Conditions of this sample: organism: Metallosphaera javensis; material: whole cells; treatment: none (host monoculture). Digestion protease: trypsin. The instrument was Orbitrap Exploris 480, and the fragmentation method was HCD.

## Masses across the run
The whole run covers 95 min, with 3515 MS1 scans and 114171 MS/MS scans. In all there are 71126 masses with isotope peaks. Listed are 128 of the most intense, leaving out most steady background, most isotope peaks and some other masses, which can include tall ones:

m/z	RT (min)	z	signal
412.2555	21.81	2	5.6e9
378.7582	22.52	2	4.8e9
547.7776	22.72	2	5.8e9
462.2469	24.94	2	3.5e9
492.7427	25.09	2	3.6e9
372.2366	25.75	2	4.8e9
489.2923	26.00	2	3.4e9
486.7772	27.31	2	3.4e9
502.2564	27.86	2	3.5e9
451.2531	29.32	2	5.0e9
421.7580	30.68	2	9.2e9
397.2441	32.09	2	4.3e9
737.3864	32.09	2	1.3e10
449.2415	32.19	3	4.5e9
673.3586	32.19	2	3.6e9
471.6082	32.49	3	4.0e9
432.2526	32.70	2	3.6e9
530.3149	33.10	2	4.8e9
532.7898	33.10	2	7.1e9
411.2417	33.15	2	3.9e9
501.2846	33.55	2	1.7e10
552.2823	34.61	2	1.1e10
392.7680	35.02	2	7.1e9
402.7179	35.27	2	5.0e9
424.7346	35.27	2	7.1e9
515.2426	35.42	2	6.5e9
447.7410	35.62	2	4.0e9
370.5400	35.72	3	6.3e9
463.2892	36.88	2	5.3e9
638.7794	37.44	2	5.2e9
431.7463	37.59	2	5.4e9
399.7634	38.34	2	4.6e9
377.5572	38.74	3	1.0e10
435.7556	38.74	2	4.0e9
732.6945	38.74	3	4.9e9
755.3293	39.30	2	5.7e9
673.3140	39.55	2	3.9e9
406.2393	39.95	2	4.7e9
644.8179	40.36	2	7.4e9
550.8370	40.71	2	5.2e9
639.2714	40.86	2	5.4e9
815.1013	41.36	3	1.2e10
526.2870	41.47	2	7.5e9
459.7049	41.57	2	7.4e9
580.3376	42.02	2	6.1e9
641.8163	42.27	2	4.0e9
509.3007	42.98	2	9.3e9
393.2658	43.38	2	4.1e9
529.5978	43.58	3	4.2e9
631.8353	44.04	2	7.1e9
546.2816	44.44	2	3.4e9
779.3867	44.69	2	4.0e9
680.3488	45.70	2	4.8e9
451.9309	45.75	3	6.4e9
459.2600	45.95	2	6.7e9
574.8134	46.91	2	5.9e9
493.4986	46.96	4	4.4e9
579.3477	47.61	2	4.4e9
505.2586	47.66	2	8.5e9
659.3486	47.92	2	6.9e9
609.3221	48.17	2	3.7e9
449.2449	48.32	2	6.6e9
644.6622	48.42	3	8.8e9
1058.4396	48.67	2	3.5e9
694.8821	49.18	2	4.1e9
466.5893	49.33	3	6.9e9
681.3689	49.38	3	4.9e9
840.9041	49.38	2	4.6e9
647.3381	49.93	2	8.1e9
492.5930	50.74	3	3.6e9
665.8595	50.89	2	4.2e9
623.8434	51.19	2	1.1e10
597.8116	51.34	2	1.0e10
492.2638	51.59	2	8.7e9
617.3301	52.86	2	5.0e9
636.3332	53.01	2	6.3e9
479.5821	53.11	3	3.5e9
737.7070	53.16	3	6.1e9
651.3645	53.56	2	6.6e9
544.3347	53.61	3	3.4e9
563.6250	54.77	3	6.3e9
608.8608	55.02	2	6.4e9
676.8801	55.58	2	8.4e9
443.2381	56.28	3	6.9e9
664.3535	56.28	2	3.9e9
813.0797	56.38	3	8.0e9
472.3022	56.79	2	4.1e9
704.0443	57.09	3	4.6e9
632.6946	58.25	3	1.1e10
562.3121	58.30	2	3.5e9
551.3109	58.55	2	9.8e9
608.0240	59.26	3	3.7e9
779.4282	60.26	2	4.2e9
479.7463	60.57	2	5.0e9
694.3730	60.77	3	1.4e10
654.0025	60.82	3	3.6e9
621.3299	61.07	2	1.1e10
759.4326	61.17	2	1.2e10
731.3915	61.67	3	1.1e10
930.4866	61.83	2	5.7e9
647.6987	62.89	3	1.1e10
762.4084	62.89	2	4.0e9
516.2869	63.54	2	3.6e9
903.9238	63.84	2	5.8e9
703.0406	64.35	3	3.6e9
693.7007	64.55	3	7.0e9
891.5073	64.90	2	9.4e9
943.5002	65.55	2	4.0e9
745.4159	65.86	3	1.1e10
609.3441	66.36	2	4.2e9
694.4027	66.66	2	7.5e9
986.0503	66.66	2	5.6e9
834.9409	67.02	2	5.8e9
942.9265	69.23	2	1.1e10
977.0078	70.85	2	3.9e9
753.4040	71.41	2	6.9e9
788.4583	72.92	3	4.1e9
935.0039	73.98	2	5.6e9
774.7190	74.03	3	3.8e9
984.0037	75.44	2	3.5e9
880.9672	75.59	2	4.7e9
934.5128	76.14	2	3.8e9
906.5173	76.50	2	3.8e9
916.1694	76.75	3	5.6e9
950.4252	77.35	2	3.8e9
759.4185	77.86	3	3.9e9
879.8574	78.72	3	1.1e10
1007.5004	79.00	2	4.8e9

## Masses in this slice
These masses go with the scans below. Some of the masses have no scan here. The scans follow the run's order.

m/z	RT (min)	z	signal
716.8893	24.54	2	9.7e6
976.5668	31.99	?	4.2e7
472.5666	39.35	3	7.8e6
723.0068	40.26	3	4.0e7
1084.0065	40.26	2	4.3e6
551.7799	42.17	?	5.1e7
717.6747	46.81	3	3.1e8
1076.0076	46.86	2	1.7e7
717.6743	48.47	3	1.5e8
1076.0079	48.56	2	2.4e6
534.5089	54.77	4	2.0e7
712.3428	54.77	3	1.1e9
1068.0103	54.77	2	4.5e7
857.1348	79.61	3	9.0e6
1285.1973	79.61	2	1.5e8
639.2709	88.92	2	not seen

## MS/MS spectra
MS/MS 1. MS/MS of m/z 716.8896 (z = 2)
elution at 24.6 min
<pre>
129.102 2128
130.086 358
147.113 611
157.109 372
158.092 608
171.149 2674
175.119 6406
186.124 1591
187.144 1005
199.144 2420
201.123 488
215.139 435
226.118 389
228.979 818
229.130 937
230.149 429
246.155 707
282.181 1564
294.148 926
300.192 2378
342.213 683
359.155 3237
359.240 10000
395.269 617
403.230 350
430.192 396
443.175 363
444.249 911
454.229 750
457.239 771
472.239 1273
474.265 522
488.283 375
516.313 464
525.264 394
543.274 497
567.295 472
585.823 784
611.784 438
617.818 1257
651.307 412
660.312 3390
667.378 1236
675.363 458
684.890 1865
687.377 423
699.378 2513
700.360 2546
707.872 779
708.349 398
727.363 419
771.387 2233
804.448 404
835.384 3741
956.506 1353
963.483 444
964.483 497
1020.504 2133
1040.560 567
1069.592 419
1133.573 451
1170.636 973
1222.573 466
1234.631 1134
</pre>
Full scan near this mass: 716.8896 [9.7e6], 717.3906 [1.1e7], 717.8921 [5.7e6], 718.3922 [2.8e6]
Fragment annotation: -
Sequences that fit: no reliable match

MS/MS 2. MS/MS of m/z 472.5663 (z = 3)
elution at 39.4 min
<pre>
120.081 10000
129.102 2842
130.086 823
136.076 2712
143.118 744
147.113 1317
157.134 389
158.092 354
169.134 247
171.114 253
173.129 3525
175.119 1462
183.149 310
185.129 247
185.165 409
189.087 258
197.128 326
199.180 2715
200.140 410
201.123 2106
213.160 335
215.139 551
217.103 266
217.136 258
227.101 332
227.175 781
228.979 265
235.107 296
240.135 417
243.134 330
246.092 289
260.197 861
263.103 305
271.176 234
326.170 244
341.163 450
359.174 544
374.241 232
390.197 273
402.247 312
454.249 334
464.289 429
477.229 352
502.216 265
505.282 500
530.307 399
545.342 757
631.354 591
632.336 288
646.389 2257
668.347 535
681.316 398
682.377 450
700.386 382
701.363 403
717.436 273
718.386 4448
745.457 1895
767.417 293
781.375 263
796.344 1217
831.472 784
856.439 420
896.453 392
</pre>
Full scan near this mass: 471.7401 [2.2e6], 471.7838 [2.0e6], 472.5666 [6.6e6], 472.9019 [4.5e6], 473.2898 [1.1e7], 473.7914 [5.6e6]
Fragment annotation: 120.08: immonium F | 129.10: y1-H2O+ | 130.09: y1-NH3+ | 147.11: y1+ | 235.11: a2+ | 260.20: y2+ | 263.10: b2+ | 374.24: y3+ | 502.22: internal DEKE | 668.35: y5+ | 767.42: y6+ | 896.45: y7+
Sequences that fit:
  FDEKEVFM[Oxidation]NIK (prob. 90%)

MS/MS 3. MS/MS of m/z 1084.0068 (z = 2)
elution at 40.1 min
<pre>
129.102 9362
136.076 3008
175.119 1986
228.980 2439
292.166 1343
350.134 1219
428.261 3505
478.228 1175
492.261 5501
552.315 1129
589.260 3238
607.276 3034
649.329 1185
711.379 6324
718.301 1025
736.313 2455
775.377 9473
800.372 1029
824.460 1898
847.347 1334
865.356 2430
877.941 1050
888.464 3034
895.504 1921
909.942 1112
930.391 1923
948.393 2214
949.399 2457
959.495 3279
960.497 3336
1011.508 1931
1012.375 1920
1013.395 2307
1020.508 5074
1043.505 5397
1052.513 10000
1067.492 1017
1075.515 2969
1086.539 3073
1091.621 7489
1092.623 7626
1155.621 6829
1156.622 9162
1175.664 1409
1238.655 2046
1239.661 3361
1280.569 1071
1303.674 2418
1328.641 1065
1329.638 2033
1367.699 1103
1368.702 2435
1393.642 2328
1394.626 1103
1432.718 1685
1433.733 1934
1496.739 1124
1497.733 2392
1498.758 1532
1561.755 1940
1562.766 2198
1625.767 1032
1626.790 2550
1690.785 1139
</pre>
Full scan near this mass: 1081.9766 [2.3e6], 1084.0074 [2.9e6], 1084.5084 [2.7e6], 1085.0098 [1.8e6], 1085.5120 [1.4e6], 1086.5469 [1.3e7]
Fragment annotation: 136.08: immonium Y | 175.12: y1+ | 350.13: b3+ | 428.26: y4-CH4SO+ | 478.23: b4+ | 492.26: y4+ | 589.26: b5-H2O+ | 607.28: b5+ | 711.38: y7-CH4SO+ | 718.30: b6-H2O+ | 736.31: b6+ | 775.38: y7+ | 824.46: y8-CH4SO+ | 847.35: b7-H2O+ | 865.36: b7+ | 888.46: y8+ | 895.50: y9-CH4SO+ | 948.39: b8-CH4SO+ | 949.40: b8-CH4SO+ 13C | 959.50: y9+ | 960.50: y9+ 13C | 1091.62: y11-CH4SO+ | 1092.62: y11-CH4SO+ 13C | 1155.62: y11+ | 1156.62: y11+ 13C | 1238.66: y12-CH4SO+ | 1328.64: b12-CH4SO+ | 1367.70: y13-CH4SO+ | 1496.74: y14-CH4SO+
Sequences that fit:
  EGYKEEEM[Oxidation]PVALPADGM[Oxidation]IR (prob. 99%)

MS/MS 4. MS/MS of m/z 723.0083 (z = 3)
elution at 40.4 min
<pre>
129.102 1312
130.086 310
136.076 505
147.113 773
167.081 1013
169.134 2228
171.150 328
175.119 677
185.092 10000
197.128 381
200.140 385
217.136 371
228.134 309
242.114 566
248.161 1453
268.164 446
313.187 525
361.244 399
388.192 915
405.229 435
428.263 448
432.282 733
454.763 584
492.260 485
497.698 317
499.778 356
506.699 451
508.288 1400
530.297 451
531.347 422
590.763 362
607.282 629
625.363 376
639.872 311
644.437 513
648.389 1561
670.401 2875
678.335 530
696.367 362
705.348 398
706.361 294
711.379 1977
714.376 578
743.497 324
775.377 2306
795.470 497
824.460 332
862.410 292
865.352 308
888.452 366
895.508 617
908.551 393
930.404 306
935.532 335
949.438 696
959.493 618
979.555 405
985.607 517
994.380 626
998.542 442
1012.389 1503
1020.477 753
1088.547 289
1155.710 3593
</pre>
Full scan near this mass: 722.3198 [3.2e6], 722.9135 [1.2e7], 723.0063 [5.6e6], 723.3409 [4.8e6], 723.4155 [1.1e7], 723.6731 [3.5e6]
The same neutral mass as scan 3, at another charge and at about the same time. Recurring here: that scan's b5+, b7+, y1+, y4+, y7+, y8+ and y9+.
Fragment annotation: 136.08: immonium Y | 175.12: y1+ | 388.19: y7++ | 428.26: y4-CH4SO+ | 492.26: y4+ | 497.70: b8-H2O++ | 506.70: b8++ | 607.28: b5+ | 678.34: y6+ | 711.38: y7-CH4SO+ | 775.38: y7+ | 824.46: y8-CH4SO+ | 865.35: b7+ | 888.45: y8+ | 959.49: y9+ | 994.38: b8-H2O+ | 1012.39: b8+
Sequences that fit:
  EGYKEEEM[Oxidation]PVALPADGM[Oxidation]IR (prob. 99%)

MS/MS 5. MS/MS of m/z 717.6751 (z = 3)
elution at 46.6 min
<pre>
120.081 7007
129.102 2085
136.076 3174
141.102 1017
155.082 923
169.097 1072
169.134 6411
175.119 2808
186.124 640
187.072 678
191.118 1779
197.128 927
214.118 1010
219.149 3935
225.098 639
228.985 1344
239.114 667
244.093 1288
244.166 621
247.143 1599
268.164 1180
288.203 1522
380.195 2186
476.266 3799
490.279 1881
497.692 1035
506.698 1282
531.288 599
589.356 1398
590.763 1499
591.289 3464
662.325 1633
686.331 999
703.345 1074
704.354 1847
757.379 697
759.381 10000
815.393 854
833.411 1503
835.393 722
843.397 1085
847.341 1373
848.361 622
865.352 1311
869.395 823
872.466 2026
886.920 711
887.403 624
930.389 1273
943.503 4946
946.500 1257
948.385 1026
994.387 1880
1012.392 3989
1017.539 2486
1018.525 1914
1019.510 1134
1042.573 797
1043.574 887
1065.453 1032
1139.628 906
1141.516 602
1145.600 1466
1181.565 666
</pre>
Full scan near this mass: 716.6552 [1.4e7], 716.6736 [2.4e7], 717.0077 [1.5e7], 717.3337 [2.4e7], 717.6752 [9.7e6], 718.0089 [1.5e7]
Against scan 3, this peptide measures about 16.00 Da lighter. The peaks in common include scan 3's b7+ and y1+. Moved by the same mass: that scan's y4+ to 476.27, y7+ to 759.38, y8+ to 872.47, y9+ to 943.50, y11+ to 1139.63.
Fragment annotation: 136.08: immonium Y | 141.10: internal PA-CO | 169.10: internal PA | 169.13: internal PV-CO | 175.12: y1+ | 187.07: b2+ | 197.13: internal PV | 244.09: internal ADG | 268.16: internal PVA | 288.20: y2+ | 380.20: y7++ | 476.27: y4+ | 497.69: b8-H2O++ | 506.70: b8++ | 591.29: y5+ | 662.33: y6+ | 759.38: y7+ | 847.34: b7-H2O+ | 865.35: b7+ | 872.47: y8+ | 943.50: y9+ | 994.39: b8-H2O+ | 1012.39: b8+ | 1042.57: y10+ | 1043.57: y10+ 13C | 1139.63: y11+
Sequences that fit:
  EGYKEEEM[Oxidation]PVALPADGMIR (prob. 99%)

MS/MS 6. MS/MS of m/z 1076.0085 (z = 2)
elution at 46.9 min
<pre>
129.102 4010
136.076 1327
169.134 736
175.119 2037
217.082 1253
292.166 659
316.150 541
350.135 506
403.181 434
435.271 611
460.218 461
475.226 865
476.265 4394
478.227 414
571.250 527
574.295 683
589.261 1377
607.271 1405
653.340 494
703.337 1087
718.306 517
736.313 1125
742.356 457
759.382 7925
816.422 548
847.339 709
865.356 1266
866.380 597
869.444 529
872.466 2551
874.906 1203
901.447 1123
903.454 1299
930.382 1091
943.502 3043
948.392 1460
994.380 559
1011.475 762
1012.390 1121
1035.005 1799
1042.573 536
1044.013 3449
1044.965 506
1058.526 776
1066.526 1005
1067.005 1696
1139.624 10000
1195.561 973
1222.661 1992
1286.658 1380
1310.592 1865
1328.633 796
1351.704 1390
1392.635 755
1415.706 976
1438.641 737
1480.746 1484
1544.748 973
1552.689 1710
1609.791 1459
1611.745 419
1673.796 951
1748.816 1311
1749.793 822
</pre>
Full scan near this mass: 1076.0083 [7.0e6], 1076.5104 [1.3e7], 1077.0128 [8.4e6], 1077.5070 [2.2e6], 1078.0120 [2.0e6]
The same neutral mass as scan 5, in a different charge state and at about the same time. Shared peaks include scan 5's b8+, y1+, y4+, y7+, y8+, y9+, y10+ and y11+.
Fragment annotation: 136.08: immonium Y | 175.12: y1+ | 292.17: internal YK | 350.14: b3+ | 460.22: b4-H2O+ | 476.27: y4+ | 478.23: b4+ | 589.26: b5-H2O+ | 607.27: b5+ | 718.31: b6-H2O+ | 736.31: b6+ | 742.36: y7-NH3+ | 759.38: y7+ | 847.34: b7-H2O+ | 865.36: b7+ | 869.44: y16-CH4SO++ | 872.47: y8+ | 901.45: y16++ | 943.50: y9+ | 948.39: b8-CH4SO+ | 994.38: b8-H2O+ | 1011.48: y18++ | 1012.39: b8+ | 1042.57: y10+ | 1044.01: precursor-CH4SO++ | 1067.01: precursor-H2O++ | 1139.62: y11+ | 1222.66: y12-CH4SO+ | 1286.66: y12+ | 1328.63: b12-CH4SO+ | 1351.70: y13-CH4SO+ | 1392.64: b12+ | 1415.71: y13+ | 1480.75: y14-CH4SO+ | 1544.75: y14+ | 1609.79: y15-CH4SO+ | 1611.75: b15-CH4SO+ | 1673.80: y15+
Sequences that fit:
  EGYKEEEM[Oxidation]PVALPADGMIR (prob. 99%)

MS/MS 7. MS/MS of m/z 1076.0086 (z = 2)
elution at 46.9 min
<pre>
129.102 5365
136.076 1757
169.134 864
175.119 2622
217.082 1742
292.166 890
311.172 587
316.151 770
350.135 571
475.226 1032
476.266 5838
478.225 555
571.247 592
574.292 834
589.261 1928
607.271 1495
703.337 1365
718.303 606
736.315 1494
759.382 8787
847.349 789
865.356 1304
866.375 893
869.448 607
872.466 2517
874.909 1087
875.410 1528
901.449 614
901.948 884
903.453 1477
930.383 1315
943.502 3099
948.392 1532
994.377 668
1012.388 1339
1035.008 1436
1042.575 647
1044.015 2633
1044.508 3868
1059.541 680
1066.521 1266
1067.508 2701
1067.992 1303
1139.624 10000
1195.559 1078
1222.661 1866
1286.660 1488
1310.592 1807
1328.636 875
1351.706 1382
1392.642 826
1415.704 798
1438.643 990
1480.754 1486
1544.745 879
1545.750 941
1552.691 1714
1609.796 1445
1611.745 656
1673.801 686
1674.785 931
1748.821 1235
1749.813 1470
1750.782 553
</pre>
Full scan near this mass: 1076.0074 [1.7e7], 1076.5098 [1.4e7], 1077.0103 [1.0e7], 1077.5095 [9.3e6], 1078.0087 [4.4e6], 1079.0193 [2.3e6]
Same precursor as scan 6 and at about the same time. Shared peaks include scan 6's y9+, y10+, y11+, y12+, y13+, y14+, y15+ and y16++.
Fragment annotation: 136.08: immonium Y | 175.12: y1+ | 292.17: internal YK | 350.14: b3+ | 476.27: y4+ | 478.23: b4+ | 589.26: b5-H2O+ | 607.27: b5+ | 718.30: b6-H2O+ | 736.32: b6+ | 759.38: y7+ | 847.35: b7-H2O+ | 865.36: b7+ | 869.45: y16-CH4SO++ | 872.47: y8+ | 901.45: y16++ | 901.95: y16++ 13C | 943.50: y9+ | 948.39: b8-CH4SO+ | 994.38: b8-H2O+ | 1012.39: b8+ | 1042.58: y10+ | 1044.02: precursor-CH4SO++ | 1044.51: precursor-CH4SO++ 13C | 1139.62: y11+ | 1222.66: y12-CH4SO+ | 1286.66: y12+ | 1328.64: b12-CH4SO+ | 1351.71: y13-CH4SO+ | 1392.64: b12+ | 1415.70: y13+ | 1480.75: y14-CH4SO+ | 1544.75: y14+ | 1545.75: y14+ 13C | 1609.80: y15-CH4SO+ | 1611.75: b15-CH4SO+ | 1673.80: y15+
Sequences that fit:
  EGYKEEEM[Oxidation]PVALPADGMIR (prob. 99%)

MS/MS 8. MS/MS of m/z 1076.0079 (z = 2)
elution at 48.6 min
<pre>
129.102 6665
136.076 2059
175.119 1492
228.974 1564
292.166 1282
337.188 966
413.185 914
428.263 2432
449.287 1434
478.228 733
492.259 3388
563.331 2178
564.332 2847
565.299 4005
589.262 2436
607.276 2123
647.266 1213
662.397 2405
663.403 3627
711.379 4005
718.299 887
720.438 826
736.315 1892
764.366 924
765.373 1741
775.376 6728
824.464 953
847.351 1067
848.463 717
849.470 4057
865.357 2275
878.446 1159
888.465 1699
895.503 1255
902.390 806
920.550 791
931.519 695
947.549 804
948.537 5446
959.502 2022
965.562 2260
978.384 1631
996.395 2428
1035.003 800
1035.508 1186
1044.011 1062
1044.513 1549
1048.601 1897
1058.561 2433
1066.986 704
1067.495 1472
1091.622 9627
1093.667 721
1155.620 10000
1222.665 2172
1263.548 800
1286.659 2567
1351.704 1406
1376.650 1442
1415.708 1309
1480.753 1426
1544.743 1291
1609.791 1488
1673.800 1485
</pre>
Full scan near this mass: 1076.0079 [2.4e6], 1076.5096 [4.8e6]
The same precursor as scan 6, but 2 min later. A modification may sit on another residue here, which would move the fragments between the two sites. Recurring here: scan 6's b4+, b5+, b6+, b7+, y1+, y12+, y13+ and y15+.
Fragment annotation: 136.08: immonium Y | 175.12: y1+ | 292.17: internal YK | 428.26: y4-CH4SO+ | 478.23: b4+ | 492.26: y4+ | 589.26: b5-H2O+ | 607.28: b5+ | 711.38: y7-CH4SO+ | 718.30: b6-H2O+ | 736.32: b6+ | 764.37: b14-NH3++ | 775.38: y7+ | 824.46: y8-CH4SO+ | 847.35: b7-H2O+ | 865.36: b7+ | 888.47: y8+ | 895.50: y9-CH4SO+ | 959.50: y9+ | 978.38: b8-H2O+ | 996.40: b8+ | 1044.01: precursor-CH4SO++ | 1044.51: precursor-CH4SO++ 13C | 1058.56: y10+ | 1066.99: precursor-H2O++ | 1067.50: precursor-NH3++ | 1091.62: y11-CH4SO+ | 1155.62: y11+ | 1222.67: y12-CH4SO+ | 1263.55: b11+ | 1286.66: y12+ | 1351.70: y13-CH4SO+ | 1376.65: b12+ | 1415.71: y13+ | 1480.75: y14-CH4SO+ | 1544.74: b14+ | 1609.79: y15-CH4SO+ | 1673.80: y15+
Sequences that fit:
  EGYKEEEMPVALPADGM[Oxidation]IR (prob. 99%)

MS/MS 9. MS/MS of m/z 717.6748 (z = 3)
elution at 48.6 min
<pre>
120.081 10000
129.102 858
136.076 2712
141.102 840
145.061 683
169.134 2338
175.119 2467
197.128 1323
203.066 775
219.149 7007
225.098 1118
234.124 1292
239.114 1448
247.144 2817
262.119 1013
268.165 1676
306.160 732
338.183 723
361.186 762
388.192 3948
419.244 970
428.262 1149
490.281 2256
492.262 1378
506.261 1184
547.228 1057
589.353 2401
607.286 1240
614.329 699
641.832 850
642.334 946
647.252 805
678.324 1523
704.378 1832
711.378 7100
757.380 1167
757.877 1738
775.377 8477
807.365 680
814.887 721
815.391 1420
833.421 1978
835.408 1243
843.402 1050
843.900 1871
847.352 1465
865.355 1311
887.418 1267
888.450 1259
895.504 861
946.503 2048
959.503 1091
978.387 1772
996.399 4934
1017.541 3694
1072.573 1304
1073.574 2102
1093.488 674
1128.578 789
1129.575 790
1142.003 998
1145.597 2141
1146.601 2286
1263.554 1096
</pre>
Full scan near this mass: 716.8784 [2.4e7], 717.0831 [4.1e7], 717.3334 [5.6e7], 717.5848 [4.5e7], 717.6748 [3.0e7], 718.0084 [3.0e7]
The same neutral mass as scan 8, at another charge and at about the same time. Shared peaks include that scan's b7+, b8+, b11+, y1+, y4+, y7+ and y9+.
Fragment annotation: 136.08: immonium Y | 175.12: y1+ | 268.17: internal PVA | 388.19: y7++ | 428.26: y4-CH4SO+ | 492.26: y4+ | 547.23: b9++ | 607.29: y5+ | 614.33: y6-CH4SO+ | 678.32: y6+ | 711.38: y7-CH4SO+ | 775.38: y7+ | 847.35: b7-H2O+ | 865.36: b7+ | 895.50: y9-CH4SO+ | 959.50: y9+ | 978.39: b8-H2O+ | 996.40: b8+ | 1263.55: b11+
Sequences that fit:
  EGYKEEEMPVALPADGM[Oxidation]IR (prob. 99%)

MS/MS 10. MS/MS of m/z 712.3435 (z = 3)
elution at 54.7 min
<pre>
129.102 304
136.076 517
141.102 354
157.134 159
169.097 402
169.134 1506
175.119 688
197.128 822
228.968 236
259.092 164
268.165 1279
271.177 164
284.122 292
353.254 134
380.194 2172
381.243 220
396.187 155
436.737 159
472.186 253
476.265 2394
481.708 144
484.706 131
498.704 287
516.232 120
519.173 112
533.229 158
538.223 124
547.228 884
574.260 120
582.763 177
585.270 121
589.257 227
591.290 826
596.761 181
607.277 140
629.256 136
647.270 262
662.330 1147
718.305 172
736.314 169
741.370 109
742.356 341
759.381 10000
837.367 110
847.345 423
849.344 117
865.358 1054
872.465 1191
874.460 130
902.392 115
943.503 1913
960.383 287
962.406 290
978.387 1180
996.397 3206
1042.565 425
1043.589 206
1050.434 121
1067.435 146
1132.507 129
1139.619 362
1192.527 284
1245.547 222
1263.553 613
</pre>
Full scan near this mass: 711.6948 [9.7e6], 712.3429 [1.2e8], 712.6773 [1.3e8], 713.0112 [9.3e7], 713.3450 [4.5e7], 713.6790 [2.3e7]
Relative to scan 8, this peptide measures about 15.99 Da lighter. Recurring here: scan 8's b5+, b6+, b7+, b8+, b11+ and y1+. Shifted by that mass: scan 8's y4+ to 476.27, y7+ to 759.38, y8+ to 872.47, y9+ to 943.50, y10+ to 1042.57.
Fragment annotation: 136.08: immonium Y | 141.10: internal PA-CO | 169.10: internal PA | 169.13: internal PV-CO | 175.12: y1+ | 197.13: internal PV | 259.09: internal EE | 268.17: internal PVA | 271.18: y2-NH3+ | 284.12: internal PAD | 380.19: y7++ | 436.74: y8++ | 472.19: internal PADGM | 476.27: y4+ | 498.70: b8++ | 516.23: internal KEEE | 519.17: internal EEEM | 538.22: b9-H2O++ | 547.23: b9++ | 574.26: y5-NH3+ | 585.27: internal PADGMI | 589.26: b5-H2O+ | 591.29: y5+ | 596.76: b10++ | 607.28: b5+ | 662.33: y6+ | 718.31: b6-H2O+ | 736.31: b6+ | 741.37: y7-H2O+ | 742.36: y7-NH3+ | 759.38: y7+ | 837.37: a7+ | 847.35: b7-H2O+ | 865.36: b7+ | 872.47: y8+ | 943.50: y9+ | 978.39: b8-H2O+ | 996.40: b8+ | 1042.57: y10+ | 1139.62: y11+ | 1192.53: b10+ | 1245.55: b11-H2O+ | 1263.55: b11+
Sequences that fit:
  EGYKEEEMPVALPADGMIR (prob. 99%)

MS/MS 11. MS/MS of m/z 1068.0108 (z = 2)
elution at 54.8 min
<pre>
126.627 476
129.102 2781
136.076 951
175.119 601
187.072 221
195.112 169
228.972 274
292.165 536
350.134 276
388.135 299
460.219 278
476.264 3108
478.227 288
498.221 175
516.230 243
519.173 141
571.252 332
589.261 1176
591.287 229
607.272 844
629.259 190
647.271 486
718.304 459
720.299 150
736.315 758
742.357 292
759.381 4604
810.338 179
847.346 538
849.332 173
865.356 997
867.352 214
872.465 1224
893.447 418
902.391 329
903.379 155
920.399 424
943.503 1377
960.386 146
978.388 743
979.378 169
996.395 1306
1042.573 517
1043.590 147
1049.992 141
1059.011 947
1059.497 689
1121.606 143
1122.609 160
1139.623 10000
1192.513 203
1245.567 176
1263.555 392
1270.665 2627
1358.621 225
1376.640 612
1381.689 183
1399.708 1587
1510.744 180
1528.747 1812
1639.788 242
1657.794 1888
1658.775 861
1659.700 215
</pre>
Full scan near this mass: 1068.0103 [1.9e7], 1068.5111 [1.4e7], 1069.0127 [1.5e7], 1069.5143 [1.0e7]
The same neutral mass as scan 10, at another charge and at about the same time. Recurring here: that scan's y1+, y4+, y5+, y7+, y8+, y9+, y10+ and y11+.
Fragment annotation: 136.08: immonium Y | 175.12: y1+ | 187.07: b2+ | 292.17: internal YK | 350.13: b3+ | 388.14: internal EEE | 460.22: b4-H2O+ | 476.26: y4+ | 478.23: b4+ | 516.23: internal KEEE | 519.17: internal EEEM | 589.26: b5-H2O+ | 591.29: y5+ | 607.27: b5+ | 718.30: b6-H2O+ | 736.32: b6+ | 742.36: y7-NH3+ | 759.38: y7+ | 847.35: b7-H2O+ | 865.36: b7+ | 872.47: y8+ | 893.45: y16++ | 943.50: y9+ | 978.39: b8-H2O+ | 979.38: b8-NH3+ | 996.40: b8+ | 1042.57: y10+ | 1059.01: precursor-H2O++ | 1059.50: precursor-NH3++ | 1121.61: y11-H2O+ | 1122.61: y11-H2O+ 13C | 1139.62: y11+ | 1192.51: b10+ | 1263.56: b11+ | 1270.67: y12+ | 1358.62: b12-H2O+ | 1376.64: b12+ | 1381.69: y13-H2O+ | 1399.71: y13+ | 1510.74: y14-H2O+ | 1528.75: y14+ | 1639.79: y15-H2O+ | 1657.79: y15+
Sequences that fit:
  EGYKEEEMPVALPADGMIR (prob. 99%)

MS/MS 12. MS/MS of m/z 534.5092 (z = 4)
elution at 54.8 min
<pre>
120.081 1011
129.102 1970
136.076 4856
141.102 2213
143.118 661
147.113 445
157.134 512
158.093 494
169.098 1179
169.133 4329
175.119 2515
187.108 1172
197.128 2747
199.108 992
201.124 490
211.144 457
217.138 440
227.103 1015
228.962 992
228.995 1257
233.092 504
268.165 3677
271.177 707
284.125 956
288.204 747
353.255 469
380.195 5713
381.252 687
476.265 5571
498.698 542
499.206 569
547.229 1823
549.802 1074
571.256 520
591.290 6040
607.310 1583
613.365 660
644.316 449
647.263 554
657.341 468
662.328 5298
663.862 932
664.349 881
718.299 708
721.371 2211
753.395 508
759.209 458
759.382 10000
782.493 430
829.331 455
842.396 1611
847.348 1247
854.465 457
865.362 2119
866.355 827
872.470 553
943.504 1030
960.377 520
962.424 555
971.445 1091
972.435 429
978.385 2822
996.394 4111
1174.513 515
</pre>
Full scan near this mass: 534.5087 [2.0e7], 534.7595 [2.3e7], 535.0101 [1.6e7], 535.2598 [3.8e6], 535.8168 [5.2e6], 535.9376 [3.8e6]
The same neutral mass as scan 11, in a different charge state and at about the same time. Recurring here: that scan's b7+, b8+, y1+, y4+, y5+, y7+, y8+ and y9+.
Fragment annotation: 136.08: immonium Y | 141.10: internal PA-CO | 158.09: y1-NH3+ | 169.10: internal PA | 169.13: internal PV-CO | 175.12: y1+ | 197.13: internal PV | 211.14: internal LP | 268.17: internal PVA | 271.18: y2-NH3+ | 284.13: internal PAD | 288.20: y2+ | 380.20: y7++ | 381.25: internal PVAL | 476.27: y4+ | 498.70: b8++ | 547.23: b9++ | 591.29: y5+ | 644.32: y6-H2O+ | 662.33: y6+ | 718.30: b6-H2O+ | 759.38: y7+ | 847.35: b7-H2O+ | 865.36: b7+ | 872.47: y8+ | 943.50: y9+ | 972.44: b18-NH3++ | 978.39: b8-H2O+ | 996.39: b8+ | 1174.51: b10-H2O+
Sequences that fit:
  EGYKEEEMPVALPADGMIR (prob. 99%)

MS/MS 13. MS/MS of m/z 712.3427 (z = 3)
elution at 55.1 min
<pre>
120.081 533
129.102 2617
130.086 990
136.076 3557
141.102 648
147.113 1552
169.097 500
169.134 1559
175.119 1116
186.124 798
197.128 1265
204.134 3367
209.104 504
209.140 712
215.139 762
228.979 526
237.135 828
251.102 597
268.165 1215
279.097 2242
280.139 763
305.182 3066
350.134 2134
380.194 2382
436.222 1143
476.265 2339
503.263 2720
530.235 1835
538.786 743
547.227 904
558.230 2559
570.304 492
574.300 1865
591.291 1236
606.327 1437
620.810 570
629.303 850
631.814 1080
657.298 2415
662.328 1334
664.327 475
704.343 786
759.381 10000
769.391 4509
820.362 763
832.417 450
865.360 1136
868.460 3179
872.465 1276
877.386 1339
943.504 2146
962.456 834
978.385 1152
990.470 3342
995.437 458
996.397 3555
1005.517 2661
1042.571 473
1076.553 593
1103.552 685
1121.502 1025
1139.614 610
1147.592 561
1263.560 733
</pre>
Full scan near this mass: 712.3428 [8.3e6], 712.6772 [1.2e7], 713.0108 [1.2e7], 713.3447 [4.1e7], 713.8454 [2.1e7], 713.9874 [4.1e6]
Same neutral mass as scan 11, at another charge and at about the same time. Shared peaks include scan 11's y1+, y4+, y5+, y7+, y8+, y9+, y10+ and y11+.
Fragment annotation: 136.08: immonium Y | 175.12: y1+ | 268.17: internal PVA | 350.13: b3+ | 380.19: y7++ | 476.27: y4+ | 547.23: b9++ | 591.29: y5+ | 662.33: y6+ | 759.38: y7+ | 865.36: b7+ | 872.47: y8+ | 943.50: y9+ | 978.39: b8-H2O+ | 996.40: b8+ | 1042.57: y10+ | 1139.61: y11+ | 1263.56: b11+
Sequences that fit:
  EGYKEEEMPVALPADGMIR (prob. 99%)

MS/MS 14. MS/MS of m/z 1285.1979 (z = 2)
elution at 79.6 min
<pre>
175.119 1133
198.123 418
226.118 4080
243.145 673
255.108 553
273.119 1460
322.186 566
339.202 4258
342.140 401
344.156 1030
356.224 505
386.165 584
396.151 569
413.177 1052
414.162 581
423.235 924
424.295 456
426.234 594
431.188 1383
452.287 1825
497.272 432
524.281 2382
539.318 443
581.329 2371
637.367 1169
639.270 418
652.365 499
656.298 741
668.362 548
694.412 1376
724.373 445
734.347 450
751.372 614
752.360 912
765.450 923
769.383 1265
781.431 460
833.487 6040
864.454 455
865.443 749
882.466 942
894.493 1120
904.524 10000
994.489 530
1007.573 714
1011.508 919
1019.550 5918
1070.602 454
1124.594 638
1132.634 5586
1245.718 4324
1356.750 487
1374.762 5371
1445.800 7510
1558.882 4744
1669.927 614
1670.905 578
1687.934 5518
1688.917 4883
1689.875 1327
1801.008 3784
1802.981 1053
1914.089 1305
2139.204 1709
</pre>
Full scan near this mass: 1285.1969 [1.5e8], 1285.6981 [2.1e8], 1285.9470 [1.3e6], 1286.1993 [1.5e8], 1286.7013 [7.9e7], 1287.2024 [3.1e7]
Fragment annotation: 175.12: y1+ | 198.12: internal PQ-CO | 226.12: internal PQ | 255.11: b3-H2O+ | 273.12: b3+ | 322.19: y2+ | 339.20: internal PQL | 344.16: b4+ | 413.18: b5-H2O+ | 414.16: b5-NH3+ | 423.24: y3+ | 426.23: internal SPQL | 431.19: b5+ | 452.29: internal PQLL | 524.28: y4+ | 581.33: internal PQLLE | 637.37: y5+ | 639.27: b7-NH3+ | 656.30: b7+ | 694.41: internal PQLLEL | 751.37: b8-H2O+ | 752.36: b8-NH3+ | 769.38: b8+ | 833.49: y7+ | 864.45: b9-H2O+ | 865.44: b9-NH3+ | 882.47: b9+ | 904.52: y8+ | 994.49: b10-NH3+ | 1011.51: b10+ | 1019.55: y9+ | 1124.59: b11+ | 1132.63: y10+ | 1245.72: y11+ | 1356.75: y12-H2O+ | 1374.76: y12+ | 1445.80: y13+ | 1558.88: y14+ | 1669.93: y15-H2O+ | 1670.91: y15-NH3+ | 1687.93: y15+ | 1801.01: y16+ | 1914.09: y17+ | 2139.20: y19+
Sequences that fit:
  ASNASPQLLELAELLDAPVITTFR (prob. 99%)

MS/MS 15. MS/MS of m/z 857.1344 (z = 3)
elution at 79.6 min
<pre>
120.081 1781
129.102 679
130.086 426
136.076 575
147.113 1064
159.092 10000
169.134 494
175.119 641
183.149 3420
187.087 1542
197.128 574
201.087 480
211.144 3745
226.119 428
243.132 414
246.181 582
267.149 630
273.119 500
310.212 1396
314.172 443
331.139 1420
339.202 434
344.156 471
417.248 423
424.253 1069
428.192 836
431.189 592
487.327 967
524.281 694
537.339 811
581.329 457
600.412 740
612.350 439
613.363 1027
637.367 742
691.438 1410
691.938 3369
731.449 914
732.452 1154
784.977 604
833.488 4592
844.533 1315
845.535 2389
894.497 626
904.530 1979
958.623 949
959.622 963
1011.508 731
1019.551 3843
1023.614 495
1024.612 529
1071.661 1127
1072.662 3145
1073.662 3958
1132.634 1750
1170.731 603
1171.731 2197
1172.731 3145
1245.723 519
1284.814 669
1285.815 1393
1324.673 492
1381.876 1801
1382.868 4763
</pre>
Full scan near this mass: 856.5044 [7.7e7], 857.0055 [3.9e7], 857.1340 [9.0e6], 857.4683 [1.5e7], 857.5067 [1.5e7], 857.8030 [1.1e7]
The same neutral mass as scan 14, at another charge and at about the same time. The peaks in common include scan 14's y1+, y4+, y5+, y7+, y8+, y9+, y10+ and y11+.
Fragment annotation: 120.08: immonium F | 175.12: y1+ | 273.12: b3+ | 310.21: internal PVI | 314.17: internal ELA | 339.20: internal PQL | 344.16: b4+ | 417.25: y7++ | 431.19: b5+ | 524.28: y4+ | 581.33: internal PQLLE | 637.37: y5+ | 833.49: y7+ | 904.53: y8+ | 1011.51: b10+ | 1019.55: y9+ | 1132.63: y10+ | 1245.72: y11+ | 1324.67: b13+
Sequences that fit:
  ASNASPQLLELAELLDAPVITTFR (prob. 99%)
Looks chimeric with: SGWPLVNILMLGALVK, charge 2, m/z 856.00; its peaks: 147.11: y1+ | 246.18: y2+ | 331.14: b3+ | 428.19: b4+ | 487.33: y5+ | 600.41: y6+ | 731.45: y7+ | 844.53: y8+ | 1071.66: y10+ | 1170.73: y11+

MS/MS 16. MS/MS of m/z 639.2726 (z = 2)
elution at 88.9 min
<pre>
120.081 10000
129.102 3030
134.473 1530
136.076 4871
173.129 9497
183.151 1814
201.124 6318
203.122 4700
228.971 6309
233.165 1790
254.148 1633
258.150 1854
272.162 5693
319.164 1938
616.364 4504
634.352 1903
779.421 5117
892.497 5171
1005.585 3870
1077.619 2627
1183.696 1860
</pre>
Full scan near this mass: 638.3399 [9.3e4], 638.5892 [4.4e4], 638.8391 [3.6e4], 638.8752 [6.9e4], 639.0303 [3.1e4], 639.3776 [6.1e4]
Fragment annotation: -
Sequences that fit: unknown

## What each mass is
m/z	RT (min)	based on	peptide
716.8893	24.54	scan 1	no label
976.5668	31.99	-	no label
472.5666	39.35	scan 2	FDEKEVFM[Oxidation]NIK
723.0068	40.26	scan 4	EGYKEEEM[Oxidation]PVALPADGM[Oxidation]IR
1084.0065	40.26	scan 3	EGYKEEEM[Oxidation]PVALPADGM[Oxidation]IR
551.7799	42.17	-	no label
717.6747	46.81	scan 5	EGYKEEEM[Oxidation]PVALPADGMIR
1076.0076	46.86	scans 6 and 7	EGYKEEEM[Oxidation]PVALPADGMIR
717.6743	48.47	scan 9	EGYKEEEMPVALPADGM[Oxidation]IR
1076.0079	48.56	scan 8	EGYKEEEMPVALPADGM[Oxidation]IR
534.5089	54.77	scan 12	EGYKEEEMPVALPADGMIR
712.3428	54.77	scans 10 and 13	EGYKEEEMPVALPADGMIR
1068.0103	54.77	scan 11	EGYKEEEMPVALPADGMIR
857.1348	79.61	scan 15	ASNASPQLLELAELLDAPVITTFR
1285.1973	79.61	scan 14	ASNASPQLLELAELLDAPVITTFR
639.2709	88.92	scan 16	no label